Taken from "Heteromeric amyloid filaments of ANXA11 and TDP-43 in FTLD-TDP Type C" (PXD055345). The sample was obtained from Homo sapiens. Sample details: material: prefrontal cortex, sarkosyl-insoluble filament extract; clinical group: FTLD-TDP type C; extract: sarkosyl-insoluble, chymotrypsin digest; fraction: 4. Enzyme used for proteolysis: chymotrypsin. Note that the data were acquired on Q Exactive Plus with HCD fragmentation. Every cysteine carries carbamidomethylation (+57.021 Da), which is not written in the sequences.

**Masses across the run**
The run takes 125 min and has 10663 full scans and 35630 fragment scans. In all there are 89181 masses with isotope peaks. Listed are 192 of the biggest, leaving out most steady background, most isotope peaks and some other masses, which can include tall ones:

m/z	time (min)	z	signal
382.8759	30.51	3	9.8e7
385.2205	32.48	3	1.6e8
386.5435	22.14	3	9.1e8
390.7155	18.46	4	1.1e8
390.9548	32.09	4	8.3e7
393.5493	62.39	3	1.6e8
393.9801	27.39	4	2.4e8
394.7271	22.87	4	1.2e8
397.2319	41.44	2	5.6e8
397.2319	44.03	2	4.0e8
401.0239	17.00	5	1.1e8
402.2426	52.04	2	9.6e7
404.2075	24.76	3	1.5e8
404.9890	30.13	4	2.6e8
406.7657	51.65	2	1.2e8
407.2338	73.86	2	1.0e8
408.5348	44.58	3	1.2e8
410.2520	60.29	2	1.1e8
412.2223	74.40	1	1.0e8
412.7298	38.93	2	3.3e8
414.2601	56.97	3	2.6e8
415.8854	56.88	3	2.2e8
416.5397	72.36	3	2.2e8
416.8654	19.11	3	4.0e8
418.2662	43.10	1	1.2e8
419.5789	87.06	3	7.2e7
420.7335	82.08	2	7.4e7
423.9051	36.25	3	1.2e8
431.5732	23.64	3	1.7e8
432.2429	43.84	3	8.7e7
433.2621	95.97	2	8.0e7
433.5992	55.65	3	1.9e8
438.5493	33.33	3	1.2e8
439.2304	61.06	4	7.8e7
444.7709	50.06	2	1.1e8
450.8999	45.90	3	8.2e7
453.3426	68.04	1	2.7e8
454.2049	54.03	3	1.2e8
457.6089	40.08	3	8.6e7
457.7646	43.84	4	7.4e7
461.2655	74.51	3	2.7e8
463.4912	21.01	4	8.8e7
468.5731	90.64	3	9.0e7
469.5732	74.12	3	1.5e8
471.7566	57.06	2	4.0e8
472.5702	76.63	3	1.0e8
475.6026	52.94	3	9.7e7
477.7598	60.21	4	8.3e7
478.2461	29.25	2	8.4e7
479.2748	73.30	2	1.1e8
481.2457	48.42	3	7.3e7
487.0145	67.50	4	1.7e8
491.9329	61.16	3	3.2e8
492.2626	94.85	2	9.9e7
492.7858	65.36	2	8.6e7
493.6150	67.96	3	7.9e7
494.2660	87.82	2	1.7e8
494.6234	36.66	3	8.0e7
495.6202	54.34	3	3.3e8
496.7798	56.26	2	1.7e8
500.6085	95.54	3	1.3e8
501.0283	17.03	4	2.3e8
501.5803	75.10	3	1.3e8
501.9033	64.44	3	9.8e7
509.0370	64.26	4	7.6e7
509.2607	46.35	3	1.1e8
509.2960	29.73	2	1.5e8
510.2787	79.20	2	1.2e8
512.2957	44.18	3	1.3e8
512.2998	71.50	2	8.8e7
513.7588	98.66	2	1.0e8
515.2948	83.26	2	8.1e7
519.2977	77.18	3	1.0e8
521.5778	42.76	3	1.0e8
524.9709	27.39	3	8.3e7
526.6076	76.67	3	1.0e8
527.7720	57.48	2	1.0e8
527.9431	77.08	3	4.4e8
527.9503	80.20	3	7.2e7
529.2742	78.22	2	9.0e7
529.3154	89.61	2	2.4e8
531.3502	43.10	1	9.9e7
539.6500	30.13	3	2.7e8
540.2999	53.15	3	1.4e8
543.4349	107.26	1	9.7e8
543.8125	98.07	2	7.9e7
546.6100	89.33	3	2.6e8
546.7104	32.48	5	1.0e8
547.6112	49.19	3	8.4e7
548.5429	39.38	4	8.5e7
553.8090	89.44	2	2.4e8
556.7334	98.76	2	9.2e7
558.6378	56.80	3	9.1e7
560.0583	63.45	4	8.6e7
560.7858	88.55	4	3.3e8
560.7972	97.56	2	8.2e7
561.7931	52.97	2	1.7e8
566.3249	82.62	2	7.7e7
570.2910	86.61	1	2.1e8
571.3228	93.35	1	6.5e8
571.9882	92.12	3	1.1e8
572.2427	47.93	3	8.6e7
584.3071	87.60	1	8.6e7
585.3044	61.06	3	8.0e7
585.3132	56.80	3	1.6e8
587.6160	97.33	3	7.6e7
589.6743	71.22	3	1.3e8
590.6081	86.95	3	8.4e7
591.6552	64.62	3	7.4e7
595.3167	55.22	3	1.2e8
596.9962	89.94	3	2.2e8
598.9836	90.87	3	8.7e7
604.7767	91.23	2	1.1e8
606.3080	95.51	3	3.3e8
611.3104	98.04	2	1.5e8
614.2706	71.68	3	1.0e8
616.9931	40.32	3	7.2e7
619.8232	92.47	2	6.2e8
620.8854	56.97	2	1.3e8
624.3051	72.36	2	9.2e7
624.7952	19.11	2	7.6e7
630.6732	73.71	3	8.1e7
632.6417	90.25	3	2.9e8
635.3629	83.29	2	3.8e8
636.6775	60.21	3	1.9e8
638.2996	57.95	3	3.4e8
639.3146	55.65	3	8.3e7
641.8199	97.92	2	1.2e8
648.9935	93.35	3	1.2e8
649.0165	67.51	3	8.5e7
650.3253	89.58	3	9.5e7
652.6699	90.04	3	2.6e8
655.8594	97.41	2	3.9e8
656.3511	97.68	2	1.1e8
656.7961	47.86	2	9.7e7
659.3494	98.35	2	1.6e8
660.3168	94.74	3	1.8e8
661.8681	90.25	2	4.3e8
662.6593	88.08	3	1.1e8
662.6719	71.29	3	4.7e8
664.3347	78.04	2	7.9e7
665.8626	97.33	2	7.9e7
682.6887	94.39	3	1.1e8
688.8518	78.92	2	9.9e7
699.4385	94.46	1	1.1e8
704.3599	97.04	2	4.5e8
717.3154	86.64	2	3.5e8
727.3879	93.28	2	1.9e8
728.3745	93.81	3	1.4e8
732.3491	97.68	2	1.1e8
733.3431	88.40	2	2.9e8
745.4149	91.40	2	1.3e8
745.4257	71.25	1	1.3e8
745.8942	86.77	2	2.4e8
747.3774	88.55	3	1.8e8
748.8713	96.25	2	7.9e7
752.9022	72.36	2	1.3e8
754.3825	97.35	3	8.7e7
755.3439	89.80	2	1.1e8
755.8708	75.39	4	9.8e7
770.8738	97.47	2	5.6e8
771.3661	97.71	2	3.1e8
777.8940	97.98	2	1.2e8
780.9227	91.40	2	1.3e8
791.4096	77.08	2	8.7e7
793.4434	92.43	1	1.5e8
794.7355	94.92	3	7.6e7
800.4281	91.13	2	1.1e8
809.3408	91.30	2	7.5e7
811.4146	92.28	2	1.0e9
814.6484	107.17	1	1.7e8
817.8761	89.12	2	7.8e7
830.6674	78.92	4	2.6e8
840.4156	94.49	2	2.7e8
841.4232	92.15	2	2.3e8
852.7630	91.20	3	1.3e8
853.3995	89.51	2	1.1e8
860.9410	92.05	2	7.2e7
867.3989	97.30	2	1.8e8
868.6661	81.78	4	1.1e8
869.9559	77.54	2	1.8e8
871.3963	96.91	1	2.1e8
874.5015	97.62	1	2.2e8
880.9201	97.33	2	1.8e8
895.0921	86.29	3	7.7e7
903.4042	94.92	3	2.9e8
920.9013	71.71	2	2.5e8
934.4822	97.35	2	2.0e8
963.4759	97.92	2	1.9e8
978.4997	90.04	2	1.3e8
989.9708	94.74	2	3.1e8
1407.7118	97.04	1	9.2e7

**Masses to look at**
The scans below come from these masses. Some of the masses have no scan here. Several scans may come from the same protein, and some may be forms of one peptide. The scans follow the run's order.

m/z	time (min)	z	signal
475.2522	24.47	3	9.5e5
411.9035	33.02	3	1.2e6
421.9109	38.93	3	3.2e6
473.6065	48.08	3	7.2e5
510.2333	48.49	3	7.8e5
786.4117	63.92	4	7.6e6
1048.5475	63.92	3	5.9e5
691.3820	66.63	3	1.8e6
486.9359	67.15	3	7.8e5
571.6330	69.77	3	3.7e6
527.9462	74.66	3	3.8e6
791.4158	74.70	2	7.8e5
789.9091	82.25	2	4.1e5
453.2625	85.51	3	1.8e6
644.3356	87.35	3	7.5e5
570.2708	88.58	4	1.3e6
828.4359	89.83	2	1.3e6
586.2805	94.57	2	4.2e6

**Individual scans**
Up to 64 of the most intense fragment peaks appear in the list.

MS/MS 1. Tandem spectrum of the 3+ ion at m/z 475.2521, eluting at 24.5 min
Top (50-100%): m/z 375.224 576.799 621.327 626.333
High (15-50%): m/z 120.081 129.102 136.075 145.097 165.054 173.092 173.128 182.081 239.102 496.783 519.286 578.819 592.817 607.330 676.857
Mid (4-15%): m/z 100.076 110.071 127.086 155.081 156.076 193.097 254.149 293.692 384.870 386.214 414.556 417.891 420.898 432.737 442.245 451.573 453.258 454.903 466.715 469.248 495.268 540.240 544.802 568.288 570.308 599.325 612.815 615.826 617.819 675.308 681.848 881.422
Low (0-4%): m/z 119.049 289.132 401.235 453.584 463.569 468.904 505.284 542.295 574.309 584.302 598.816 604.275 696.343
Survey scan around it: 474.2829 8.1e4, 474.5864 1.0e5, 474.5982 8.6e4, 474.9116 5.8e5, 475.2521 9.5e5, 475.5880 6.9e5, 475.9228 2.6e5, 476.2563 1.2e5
Putative peptide: ATVCKDGRVRVY
Assignment confidence: confident
Runners-up: none
From: Coronin-7 (CORO7, P57737)
Assigned peaks: 576.799 = y9++; 375.224 = y6++; 626.333 = y10++; 182.081 = y1+; 136.075 = immonium Y; 676.857 = y11++; 145.097 = a2+; 173.092 = b2+; 519.286 = y4-NH3+; 496.783 = y8++; 451.573 = y11+++; 417.891 = y10+++; 469.248 = precursor-H2O+++; 675.308 = b6+; 568.288 = y9-NH3++; 155.081 = b2-H2O+; 254.149 = b3-H2O+; 384.870 = y9+++; 432.737 = y7++; 617.819 = y10-NH3++; 289.132 = int(CK)

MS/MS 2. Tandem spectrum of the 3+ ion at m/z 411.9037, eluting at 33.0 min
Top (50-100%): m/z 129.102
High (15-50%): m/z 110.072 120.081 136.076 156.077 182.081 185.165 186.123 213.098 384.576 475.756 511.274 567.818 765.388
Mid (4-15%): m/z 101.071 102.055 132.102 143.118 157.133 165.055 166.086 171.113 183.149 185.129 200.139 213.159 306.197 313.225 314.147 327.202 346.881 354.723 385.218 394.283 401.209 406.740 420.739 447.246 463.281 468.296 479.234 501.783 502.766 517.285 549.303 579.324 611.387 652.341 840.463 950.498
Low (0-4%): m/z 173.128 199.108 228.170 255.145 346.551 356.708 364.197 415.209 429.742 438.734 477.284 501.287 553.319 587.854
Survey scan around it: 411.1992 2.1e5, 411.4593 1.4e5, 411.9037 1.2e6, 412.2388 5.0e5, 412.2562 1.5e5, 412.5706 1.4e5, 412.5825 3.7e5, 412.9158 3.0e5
Putative peptide: VLAGKGERQLY
Assignment confidence: confident
Runners-up: none
From: Coronin-7 (CORO7, P57737)
Assigned peaks: 511.274 = y9++; 765.388 = y6+; 185.165 = a2+; 136.076 = immonium Y; 567.818 = y10++; 475.756 = y8++; 182.081 = y1+; 447.246 = y7++; 950.498 = y8+; 213.159 = b2+; 102.055 = immonium E; 579.324 = y4+; 502.766 = y9-NH3++; 101.071 = immonium Q; 438.734 = y7-NH3++

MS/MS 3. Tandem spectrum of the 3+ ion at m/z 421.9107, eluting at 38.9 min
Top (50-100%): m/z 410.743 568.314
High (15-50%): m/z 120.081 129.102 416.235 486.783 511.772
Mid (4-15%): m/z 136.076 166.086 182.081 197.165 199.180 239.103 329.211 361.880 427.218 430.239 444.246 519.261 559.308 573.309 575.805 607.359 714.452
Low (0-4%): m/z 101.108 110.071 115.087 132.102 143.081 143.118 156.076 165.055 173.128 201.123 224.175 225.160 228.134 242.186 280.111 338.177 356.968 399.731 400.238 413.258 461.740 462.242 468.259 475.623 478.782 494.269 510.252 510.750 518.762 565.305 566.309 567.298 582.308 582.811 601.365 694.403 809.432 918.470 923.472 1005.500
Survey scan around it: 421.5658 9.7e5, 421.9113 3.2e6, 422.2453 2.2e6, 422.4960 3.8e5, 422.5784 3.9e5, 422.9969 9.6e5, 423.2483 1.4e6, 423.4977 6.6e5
Putative peptide: KLSDGRLRVGY
Assignment confidence: confident
Runners-up: none
From: UDP-N-acetylglucosamine--peptide N-acetylglucosaminyltransferase 110 kDa subunit (OGT, O15294)
Assigned peaks: 568.314 = y10++; 410.743 = y7++; 511.772 = y9++; 416.235 = precursor-NH3+++; 136.076 = immonium Y; 182.081 = y1+; 559.308 = y10-H2O++; 427.218 = b4-NH3+; 239.103 = y2+; 444.246 = b4+; 607.359 = y5+; 173.128 = int(LS-CO); 494.269 = y4+; 225.160 = b2-NH3+; 242.186 = b2+; 224.175 = b2-H2O+; 918.470 = y8-NH3+; 101.108 = a1+; 201.123 = int(LS); 468.259 = y8++

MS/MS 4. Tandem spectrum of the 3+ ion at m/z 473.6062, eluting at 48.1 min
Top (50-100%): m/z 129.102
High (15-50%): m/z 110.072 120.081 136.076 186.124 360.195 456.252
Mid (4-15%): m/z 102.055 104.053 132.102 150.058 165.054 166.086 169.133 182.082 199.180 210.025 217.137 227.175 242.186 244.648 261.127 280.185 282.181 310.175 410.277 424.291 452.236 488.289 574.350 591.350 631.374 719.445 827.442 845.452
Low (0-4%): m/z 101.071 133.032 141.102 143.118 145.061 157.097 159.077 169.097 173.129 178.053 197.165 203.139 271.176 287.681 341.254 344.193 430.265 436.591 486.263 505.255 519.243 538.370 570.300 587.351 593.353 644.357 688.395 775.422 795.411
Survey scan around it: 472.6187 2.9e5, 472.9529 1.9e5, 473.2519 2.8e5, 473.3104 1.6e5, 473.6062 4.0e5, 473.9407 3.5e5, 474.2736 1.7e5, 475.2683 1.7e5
Putative peptide: KVIM(ox)VGSGGVGKSAL
Assignment confidence: confident
Runners-up: none
From: Ras-related protein Ral-A (RALA, P11233) (or a close relative)
Assigned peaks: 132.102 = y1+; 488.289 = b4+; 104.053 = immonium M; 845.452 = b9+; 244.648 = b4++; 424.291 = b4-CH4SO+; 827.442 = b9-H2O+; 631.374 = y7+; 574.350 = y6+; 587.351 = b5+; 688.395 = y8+; 341.254 = b3+; 287.681 = y6++; 644.357 = b14++; 775.422 = y9+; 203.139 = y2+

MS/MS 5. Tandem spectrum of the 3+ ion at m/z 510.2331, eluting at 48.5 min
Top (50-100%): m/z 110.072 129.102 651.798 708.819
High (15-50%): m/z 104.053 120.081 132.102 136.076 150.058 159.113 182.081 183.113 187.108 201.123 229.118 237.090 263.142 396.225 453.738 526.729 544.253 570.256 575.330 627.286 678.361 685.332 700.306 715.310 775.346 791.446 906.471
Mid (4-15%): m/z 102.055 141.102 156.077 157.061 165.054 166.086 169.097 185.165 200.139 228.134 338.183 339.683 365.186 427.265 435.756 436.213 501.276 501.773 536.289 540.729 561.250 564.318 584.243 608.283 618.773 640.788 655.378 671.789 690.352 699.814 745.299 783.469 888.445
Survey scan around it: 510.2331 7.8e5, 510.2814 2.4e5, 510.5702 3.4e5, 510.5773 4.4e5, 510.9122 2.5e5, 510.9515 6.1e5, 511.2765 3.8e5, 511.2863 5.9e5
Putative peptide: VSSDFGNHPTSHLM
Assignment confidence: fairly confident
Runners-up: none
From: UDP-N-acetylglucosamine--peptide N-acetylglucosaminyltransferase 110 kDa subunit (OGT, O15294)
Assigned peaks: 110.072 = immonium H; 120.081 = immonium F; 159.113 = a2+; 150.058 = y1+; 685.332 = y6+; 187.108 = b2+; 104.053 = immonium M; 263.142 = y2+; 715.310 = y13++; 671.789 = y12++; 338.183 = int(SHL); 169.097 = b2-H2O+

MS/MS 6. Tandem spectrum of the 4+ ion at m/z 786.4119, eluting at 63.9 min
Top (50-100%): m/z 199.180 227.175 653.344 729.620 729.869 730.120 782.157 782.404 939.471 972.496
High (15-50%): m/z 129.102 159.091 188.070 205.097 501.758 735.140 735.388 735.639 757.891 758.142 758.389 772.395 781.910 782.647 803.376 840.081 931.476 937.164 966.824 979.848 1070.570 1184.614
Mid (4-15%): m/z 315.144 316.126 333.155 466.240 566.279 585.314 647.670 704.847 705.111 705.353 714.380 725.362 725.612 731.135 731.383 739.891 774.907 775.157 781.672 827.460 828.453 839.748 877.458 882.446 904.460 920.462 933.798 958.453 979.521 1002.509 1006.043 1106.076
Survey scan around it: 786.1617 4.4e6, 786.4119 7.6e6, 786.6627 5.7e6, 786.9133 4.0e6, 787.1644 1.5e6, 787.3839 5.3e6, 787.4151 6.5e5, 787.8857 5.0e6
Putative peptide: LLVGNKSDLEDKRQVSVEEAKNRAEQW selected as M+1
Assignment confidence: confident
Runners-up: none
From: Ras-related protein Ral-A (RALA, P11233)
Assigned peaks: 653.344 = y16+++; 227.175 = b2+; 199.180 = a2+; 729.869 = y25++++ 13C; 972.496 = y25+++; 782.157 = precursor-NH3++++ 13C; 730.120 = y25++++ 13C2; 782.404 = precursor-NH3++++ 13C2; 729.620 = y25++++; 939.471 = y24+++; 781.910 = precursor-NH3++++; 1184.614 = b11+; 501.758 = y8++; 803.376 = y6+; 758.389 = y26++++ 13C2; 205.097 = y1+; 840.081 = y21+++ 13C; 758.142 = y26++++ 13C; 979.848 = b26+++; 159.091 = immonium W; 757.891 = y26++++; 772.395 = y19+++; 931.476 = y7+; 937.164 = b25+++; 1070.570 = b19++; 839.748 = y21+++; 882.446 = y22+++; 827.460 = b8+; 920.462 = y23+++; 1002.509 = y8+; 316.126 = y2-NH3+; 315.144 = y2-H2O+; 979.521 = y16++; 1006.043 = b18++; 566.279 = y9++; 1106.076 = b20++; 466.240 = y7++; 333.155 = y2+

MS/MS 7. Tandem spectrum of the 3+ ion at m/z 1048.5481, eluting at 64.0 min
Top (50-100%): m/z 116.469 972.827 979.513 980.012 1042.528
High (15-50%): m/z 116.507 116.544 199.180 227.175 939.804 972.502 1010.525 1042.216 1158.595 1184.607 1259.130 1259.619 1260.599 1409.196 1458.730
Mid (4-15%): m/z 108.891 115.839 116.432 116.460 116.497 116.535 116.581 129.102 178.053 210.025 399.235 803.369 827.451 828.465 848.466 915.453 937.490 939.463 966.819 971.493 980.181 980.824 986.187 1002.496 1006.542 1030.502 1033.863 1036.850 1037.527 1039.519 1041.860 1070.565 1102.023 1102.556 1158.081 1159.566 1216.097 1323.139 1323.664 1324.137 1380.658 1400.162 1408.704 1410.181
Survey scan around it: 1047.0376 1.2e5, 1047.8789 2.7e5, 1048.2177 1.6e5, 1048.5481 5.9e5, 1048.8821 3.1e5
Putative peptide: LLVGNKSDLEDKRQVSVEEAKNRAEQW selected as M+2
Assignment confidence: fairly confident
Runners-up: none
From: Ras-related protein Ral-A (RALA, P11233)
Assigned peaks: 980.012 = y16++ 13C; 979.513 = y16++; 1042.216 = precursor-NH3+++; 939.804 = y24+++ 13C; 227.175 = b2+; 1409.196 = y24++ 13C; 199.180 = a2+; 1184.607 = b11+; 1259.130 = y21++; 1260.599 = y10+; 1158.081 = y19++; 1408.704 = y24++; 827.451 = b8+; 1002.496 = y8+; 939.463 = y24+++; 803.369 = y6+; 1323.139 = y22++; 848.466 = b15++; 399.235 = int(VGNK); 1041.860 = precursor-H2O+++; 915.453 = y15++; 1400.162 = y24-NH3++; 1070.565 = b19++

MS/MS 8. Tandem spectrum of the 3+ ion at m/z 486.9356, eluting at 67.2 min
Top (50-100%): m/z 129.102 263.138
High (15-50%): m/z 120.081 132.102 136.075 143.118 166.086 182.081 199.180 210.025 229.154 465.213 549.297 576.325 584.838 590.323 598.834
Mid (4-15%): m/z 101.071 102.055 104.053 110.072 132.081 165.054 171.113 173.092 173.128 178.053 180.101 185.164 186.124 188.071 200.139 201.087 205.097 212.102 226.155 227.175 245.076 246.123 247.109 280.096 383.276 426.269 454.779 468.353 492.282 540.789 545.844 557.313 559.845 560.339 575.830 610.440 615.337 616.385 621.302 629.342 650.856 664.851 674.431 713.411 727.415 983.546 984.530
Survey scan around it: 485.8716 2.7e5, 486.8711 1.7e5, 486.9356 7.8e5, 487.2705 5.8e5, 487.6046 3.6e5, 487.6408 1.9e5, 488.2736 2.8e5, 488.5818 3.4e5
Putative peptide: ILRVKEDENVPF
Assignment confidence: confident
Runners-up: none
From: Ras-related protein Ral-A (RALA, P11233)
Assigned peaks: 263.138 = y2+; 120.081 = immonium F; 549.297 = b9++; 166.086 = y1+; 590.323 = b10-NH3++; 199.180 = a2+; 598.834 = b10++; 102.055 = immonium E; 540.789 = b9-NH3++; 664.851 = y11-NH3++; 227.175 = b2+; 383.276 = b3+; 610.440 = b5+; 983.546 = b8+; 492.282 = b8++

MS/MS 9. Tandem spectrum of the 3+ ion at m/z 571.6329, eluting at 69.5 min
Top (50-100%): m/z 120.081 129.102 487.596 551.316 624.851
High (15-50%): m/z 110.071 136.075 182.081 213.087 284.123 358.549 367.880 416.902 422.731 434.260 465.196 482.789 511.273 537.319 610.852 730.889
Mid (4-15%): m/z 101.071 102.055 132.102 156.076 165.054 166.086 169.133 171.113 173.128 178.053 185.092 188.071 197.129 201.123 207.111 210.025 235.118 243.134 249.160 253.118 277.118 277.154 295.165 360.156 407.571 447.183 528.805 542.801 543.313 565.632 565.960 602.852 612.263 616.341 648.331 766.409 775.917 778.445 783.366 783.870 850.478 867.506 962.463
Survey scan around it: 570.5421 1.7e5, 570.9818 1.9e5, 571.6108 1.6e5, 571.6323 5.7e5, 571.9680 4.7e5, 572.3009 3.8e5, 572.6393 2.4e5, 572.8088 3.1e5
Putative peptide: RRAIELQPHFPDAY
Assignment confidence: fairly confident
Runners-up: none
From: UDP-N-acetylglucosamine--peptide N-acetylglucosaminyltransferase 110 kDa subunit (OGT, O15294)
Assigned peaks: 551.316 = b9++; 120.081 = immonium F; 624.851 = b10++; 136.075 = immonium Y; 213.087 = int(PD); 465.196 = y4+; 730.889 = b12++; 284.123 = int(PDA); 182.081 = y1+; 434.260 = b7++; 110.071 = immonium H; 482.789 = b8++; 766.409 = b13++; 101.071 = immonium Q; 102.055 = immonium E; 612.263 = y5+; 253.118 = y2+; 565.960 = precursor-NH3+++; 235.118 = int(PH); 185.092 = int(PD-CO); 867.506 = b7+; 565.632 = precursor-H2O+++; 542.801 = b9-NH3++; 616.341 = b10-NH3++; 360.156 = int(FPD); 447.183 = y4-H2O+; 243.134 = int(IE)

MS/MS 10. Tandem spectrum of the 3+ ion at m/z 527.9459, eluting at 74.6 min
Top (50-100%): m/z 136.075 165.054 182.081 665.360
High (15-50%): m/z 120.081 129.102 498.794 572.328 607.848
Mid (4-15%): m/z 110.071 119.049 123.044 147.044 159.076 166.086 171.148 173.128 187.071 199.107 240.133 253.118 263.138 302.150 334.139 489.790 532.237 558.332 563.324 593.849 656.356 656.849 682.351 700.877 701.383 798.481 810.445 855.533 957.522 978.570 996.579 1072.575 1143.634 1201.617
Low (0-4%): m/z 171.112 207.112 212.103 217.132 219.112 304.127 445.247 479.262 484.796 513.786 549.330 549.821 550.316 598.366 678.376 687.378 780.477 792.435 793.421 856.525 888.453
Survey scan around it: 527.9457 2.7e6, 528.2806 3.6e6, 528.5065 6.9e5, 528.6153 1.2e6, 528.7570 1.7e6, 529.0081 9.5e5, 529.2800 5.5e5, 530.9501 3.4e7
Putative peptide: KEAIRISPTFADAY
Assignment confidence: confident
Runners-up: none
From: UDP-N-acetylglucosamine--peptide N-acetylglucosaminyltransferase 110 kDa subunit (OGT, O15294)
Assigned peaks: 182.081 = y1+; 136.075 = immonium Y; 665.360 = b12++; 120.081 = immonium F; 572.328 = b10++; 498.794 = b9++; 607.848 = b11++; 253.118 = y2+; 563.324 = b10-H2O++; 489.790 = b9-H2O++; 798.481 = b7+; 187.071 = int(AD); 334.139 = int(FAD); 240.133 = b2-H2O+; 996.579 = b9+; 656.849 = b12-NH3++; 701.383 = b13++ 13C; 532.237 = int(PTFAD); 700.877 = b13++; 978.570 = b9-H2O+; 159.076 = int(AD-CO); 656.356 = b12-H2O++; 199.107 = int(PT); 219.112 = int(FA); 780.477 = b7-H2O+; 598.366 = b5+; 171.112 = int(PT-CO)

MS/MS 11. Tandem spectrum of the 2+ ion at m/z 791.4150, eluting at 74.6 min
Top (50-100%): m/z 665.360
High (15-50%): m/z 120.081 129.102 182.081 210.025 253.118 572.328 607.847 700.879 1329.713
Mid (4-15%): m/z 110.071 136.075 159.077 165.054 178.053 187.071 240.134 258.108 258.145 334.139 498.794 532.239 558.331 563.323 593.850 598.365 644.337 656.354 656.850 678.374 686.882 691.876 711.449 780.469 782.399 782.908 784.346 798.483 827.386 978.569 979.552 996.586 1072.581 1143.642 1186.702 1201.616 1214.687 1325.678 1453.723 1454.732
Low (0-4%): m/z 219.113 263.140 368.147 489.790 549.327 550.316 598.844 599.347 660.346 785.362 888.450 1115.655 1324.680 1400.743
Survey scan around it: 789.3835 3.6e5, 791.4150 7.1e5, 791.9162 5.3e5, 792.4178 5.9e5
Same neutral mass as scan 10, at another charge and at about the same time. Recurring here: scan 10's b9+, b9++, b10++, b11++, b12++, b13++, y1+ and y2+.
Putative peptide: KEAIRISPTFADAY
Assignment confidence: confident
Runners-up: none
From: UDP-N-acetylglucosamine--peptide N-acetylglucosaminyltransferase 110 kDa subunit (OGT, O15294)
Assigned peaks: 665.360 = b12++; 700.879 = b13++; 182.081 = y1+; 572.328 = b10++; 120.081 = immonium F; 607.847 = b11++; 253.118 = y2+; 1329.713 = b12+; 798.483 = b7+; 136.075 = immonium Y; 1143.642 = b10+; 187.071 = int(AD); 1214.687 = b11+; 656.850 = b12-NH3++; 996.586 = b9+; 498.794 = b9++; 691.876 = b13-H2O++; 532.239 = int(PTFAD); 240.134 = b2-H2O+; 563.323 = b10-H2O++; 780.469 = b7-H2O+; 978.569 = b9-H2O+; 258.108 = int(ADA); 782.908 = precursor-NH3++; 656.354 = b12-H2O++; 711.449 = b6+; 598.365 = b5+; 784.346 = y7+; 1454.732 = y13+ 13C; 334.139 = int(FAD); 159.077 = int(AD-CO); 258.145 = b2+; 1453.723 = y13+; 979.552 = b9-NH3+; 1325.678 = y12+ 13C; 1115.655 = a10+; 1324.680 = y12+; 599.347 = b11-H2O++ 13C; 1400.743 = b13+; 219.113 = int(FA); 368.147 = y3+; 598.844 = b11-H2O++; 489.790 = b9-H2O++

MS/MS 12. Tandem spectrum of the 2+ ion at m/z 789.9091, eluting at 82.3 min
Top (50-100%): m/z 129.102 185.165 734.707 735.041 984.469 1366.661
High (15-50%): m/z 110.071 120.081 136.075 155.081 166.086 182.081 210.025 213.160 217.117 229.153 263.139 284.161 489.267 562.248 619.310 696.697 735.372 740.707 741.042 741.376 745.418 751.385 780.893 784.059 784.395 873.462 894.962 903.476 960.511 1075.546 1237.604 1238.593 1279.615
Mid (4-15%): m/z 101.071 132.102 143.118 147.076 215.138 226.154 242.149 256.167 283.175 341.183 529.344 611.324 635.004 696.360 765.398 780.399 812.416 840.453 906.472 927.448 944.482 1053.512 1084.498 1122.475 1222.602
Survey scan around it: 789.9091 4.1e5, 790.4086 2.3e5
Putative peptide: LVSGFDSQSERQLL
Assignment confidence: confident
Runners-up: none
From: Coronin-7 (CORO7, P57737)
Assigned peaks: 185.165 = a2+; 1366.661 = y12+; 120.081 = immonium F; 213.160 = b2+; 1075.546 = y9+; 960.511 = y8+; 619.310 = b6+; 745.418 = y6+; 1279.615 = y11+; 780.893 = precursor-H2O++; 1222.602 = y10+; 529.344 = y4+; 101.071 = immonium Q; 132.102 = y1+

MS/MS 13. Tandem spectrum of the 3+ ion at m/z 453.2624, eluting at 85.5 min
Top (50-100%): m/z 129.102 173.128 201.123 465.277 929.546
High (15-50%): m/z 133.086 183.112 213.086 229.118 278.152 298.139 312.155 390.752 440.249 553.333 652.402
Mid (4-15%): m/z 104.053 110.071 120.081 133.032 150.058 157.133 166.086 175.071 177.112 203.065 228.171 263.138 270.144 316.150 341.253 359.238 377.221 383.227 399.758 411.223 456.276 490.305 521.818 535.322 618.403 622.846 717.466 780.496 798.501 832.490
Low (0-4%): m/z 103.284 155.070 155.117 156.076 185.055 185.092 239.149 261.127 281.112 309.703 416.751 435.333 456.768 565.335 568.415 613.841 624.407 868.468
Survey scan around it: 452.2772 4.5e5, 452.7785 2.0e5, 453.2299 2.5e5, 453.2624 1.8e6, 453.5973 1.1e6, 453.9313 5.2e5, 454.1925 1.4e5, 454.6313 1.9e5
Putative peptide: LDSLPDVKIVKM
Assignment confidence: confident
Runners-up: none
From: UDP-N-acetylglucosamine--peptide N-acetylglucosaminyltransferase 110 kDa subunit (OGT, O15294)
Assigned peaks: 465.277 = y8++; 929.546 = y8+; 201.123 = a2+; 652.402 = int(PDVKIV); 229.118 = b2+; 298.139 = b3-H2O+; 213.086 = int(PD); 553.333 = int(PDVKI); 278.152 = y2+; 440.249 = int(PDVK); 312.155 = int(PDV); 203.065 = int(DS); 104.053 = immonium M; 150.058 = y1+; 717.466 = y6+; 316.150 = b3+; 228.171 = int(VK); 832.490 = y7+; 359.238 = y6++; 618.403 = y5+; 490.305 = y4+; 456.276 = y8-H2O++; 521.818 = y9++; 341.253 = int(VKI); 175.071 = int(DS-CO); 377.221 = y3+; 622.846 = y11++; 411.223 = b4-H2O+; 185.092 = int(PD-CO); 185.055 = int(DS-H2O); 456.768 = y8-NH3++; 261.127 = y2-NH3+; 868.468 = b8+; 416.751 = y7++; 613.841 = y11-H2O++; 565.335 = y10++; 309.703 = y5++

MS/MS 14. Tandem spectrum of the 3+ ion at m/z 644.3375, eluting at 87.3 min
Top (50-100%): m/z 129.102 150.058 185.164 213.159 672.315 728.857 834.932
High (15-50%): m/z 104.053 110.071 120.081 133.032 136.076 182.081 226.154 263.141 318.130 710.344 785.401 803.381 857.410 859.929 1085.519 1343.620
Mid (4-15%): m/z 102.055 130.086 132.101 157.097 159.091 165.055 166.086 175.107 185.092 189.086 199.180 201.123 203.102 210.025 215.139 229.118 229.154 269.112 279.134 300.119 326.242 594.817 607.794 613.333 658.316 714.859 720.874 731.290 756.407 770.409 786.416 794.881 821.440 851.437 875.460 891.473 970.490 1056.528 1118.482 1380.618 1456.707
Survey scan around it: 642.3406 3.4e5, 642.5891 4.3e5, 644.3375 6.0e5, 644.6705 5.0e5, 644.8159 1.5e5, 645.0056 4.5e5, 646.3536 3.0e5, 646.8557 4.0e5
Putative peptide: VLLPKTECDVREVELM
Assignment confidence: confident
Runners-up: none
From: Coronin-7 (CORO7, P57737)
Assigned peaks: 150.058 = y1+; 213.159 = b2+; 834.932 = b14++; 185.164 = a2+; 104.053 = immonium M; 803.381 = y13++; 263.141 = y2+; 859.929 = y14++; 891.473 = b15++; 1380.618 = y11+; 770.409 = b13++; 875.460 = y7+; 102.055 = immonium E; 1056.528 = b9+; 326.242 = b3+; 720.874 = b12++

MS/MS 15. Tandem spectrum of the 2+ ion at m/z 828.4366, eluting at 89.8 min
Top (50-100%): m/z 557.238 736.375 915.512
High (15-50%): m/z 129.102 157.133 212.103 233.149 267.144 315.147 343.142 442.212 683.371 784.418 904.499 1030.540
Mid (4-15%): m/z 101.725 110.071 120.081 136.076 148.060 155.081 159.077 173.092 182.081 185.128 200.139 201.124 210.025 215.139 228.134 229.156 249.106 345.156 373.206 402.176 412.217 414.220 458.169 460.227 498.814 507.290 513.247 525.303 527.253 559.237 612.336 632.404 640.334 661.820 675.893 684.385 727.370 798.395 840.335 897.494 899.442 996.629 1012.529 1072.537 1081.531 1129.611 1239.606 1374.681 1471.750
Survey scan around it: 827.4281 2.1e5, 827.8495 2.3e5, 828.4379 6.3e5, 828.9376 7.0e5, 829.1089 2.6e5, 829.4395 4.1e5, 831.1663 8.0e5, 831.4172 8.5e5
Putative peptide: AIPGGMVDPGEKISATL
Assignment confidence: fairly confident
Runners-up: none
From: ADP-ribose pyrophosphatase, mitochondrial (NUDT9, Q9BW91)
Assigned peaks: 557.238 = int(PGGMVD); 915.512 = y9+; 736.375 = y15++; 343.142 = int(PGGM); 157.133 = a2+; 442.212 = int(PGGMV); 233.149 = y2+; 212.103 = int(PGG); 1030.540 = y10+; 897.494 = y9-H2O+; 525.303 = int(PGEKI); 412.217 = int(PGEK); 727.370 = y15-H2O++; 1471.750 = y15+; 185.128 = b2+; 612.336 = int(PGEKIS); 1129.611 = y11+; 215.139 = y2-H2O+; 1374.681 = y14+; 373.206 = y4-H2O+; 1012.529 = y10-H2O+; 345.156 = int(GGMV)

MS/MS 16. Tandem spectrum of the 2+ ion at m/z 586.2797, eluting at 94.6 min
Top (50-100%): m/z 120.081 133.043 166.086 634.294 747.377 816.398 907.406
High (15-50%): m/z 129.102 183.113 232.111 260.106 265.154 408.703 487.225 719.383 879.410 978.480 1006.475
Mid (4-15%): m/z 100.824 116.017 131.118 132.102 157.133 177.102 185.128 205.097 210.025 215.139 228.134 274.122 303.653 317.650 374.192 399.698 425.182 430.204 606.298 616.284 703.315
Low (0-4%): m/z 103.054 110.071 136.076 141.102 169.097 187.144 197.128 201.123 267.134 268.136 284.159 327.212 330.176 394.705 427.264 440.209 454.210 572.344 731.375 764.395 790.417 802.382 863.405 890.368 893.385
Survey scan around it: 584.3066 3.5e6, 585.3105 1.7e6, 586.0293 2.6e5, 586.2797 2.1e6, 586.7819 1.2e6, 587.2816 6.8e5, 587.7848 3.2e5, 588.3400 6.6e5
Putative peptide: RSGEGFLCVF
Assignment confidence: confident
Runners-up: none
From: Ras-related protein Ral-A (RALA, P11233)
Assigned peaks: 907.406 = b8+; 634.294 = b6+; 747.377 = b7+; 120.081 = immonium F; 166.086 = y1+; 133.043 = immonium C(cam); 978.480 = a9+; 719.383 = a7+; 879.410 = a8+; 265.154 = y2+; 232.111 = int(CV-CO); 1006.475 = b9+; 487.225 = b5+; 260.106 = int(CV); 374.192 = b7++; 606.298 = a6+; 430.204 = b4+; 205.097 = int(GF); 317.650 = b6++; 274.122 = int(LC); 177.102 = int(GF-CO); 425.182 = y3+; 616.284 = b6-H2O+; 454.210 = b8++

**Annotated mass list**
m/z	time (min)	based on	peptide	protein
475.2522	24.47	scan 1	ATVCKDGRVRVY	CORO7
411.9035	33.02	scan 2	VLAGKGERQLY	CORO7
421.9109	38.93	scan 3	KLSDGRLRVGY	OGT
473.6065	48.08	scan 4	KVIM(ox)VGSGGVGKSAL	RALA (or a close relative)
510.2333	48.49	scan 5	VSSDFGNHPTSHLM	OGT
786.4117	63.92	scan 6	LLVGNKSDLEDKRQVSVEEAKNRAEQW selected as M+1	RALA
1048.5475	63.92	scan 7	LLVGNKSDLEDKRQVSVEEAKNRAEQW selected as M+2	RALA
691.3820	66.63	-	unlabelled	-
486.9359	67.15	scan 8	ILRVKEDENVPF	RALA
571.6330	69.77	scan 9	RRAIELQPHFPDAY	OGT
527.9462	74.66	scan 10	KEAIRISPTFADAY	OGT
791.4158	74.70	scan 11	KEAIRISPTFADAY	OGT
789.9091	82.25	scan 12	LVSGFDSQSERQLL	CORO7
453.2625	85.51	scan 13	LDSLPDVKIVKM	OGT
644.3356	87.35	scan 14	VLLPKTECDVREVELM	CORO7
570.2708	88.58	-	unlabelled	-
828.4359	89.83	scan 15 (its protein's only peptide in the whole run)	AIPGGMVDPGEKISATL	NUDT9 (rests on one peptide)
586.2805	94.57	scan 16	RSGEGFLCVF	RALA

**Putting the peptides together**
- Scans 1, 2, 12 and 14: 4 peptides of Coronin-7 (CORO7, P57737). These scans cover residues 276-286, 653-664, 697-710 and 783-798 of its 925 residues.
- Scans 3, 5, 9, 10, 11 and 13: 5 peptides of UDP-N-acetylglucosamine--peptide N-acetylglucosaminyltransferase 110 kDa subunit (OGT, O15294). These scans cover residues 283-296, 385-398, 550-574 and 745-756 of its 1046 residues.
- Scans 4, 6, 7, 8 and 16: 4 peptides of Ras-related protein Ral-A (RALA, P11233). These scans cover residues 16-30, 84-93 and 111-149 of its 206 residues. 1 of the peptides could also come from a close relative.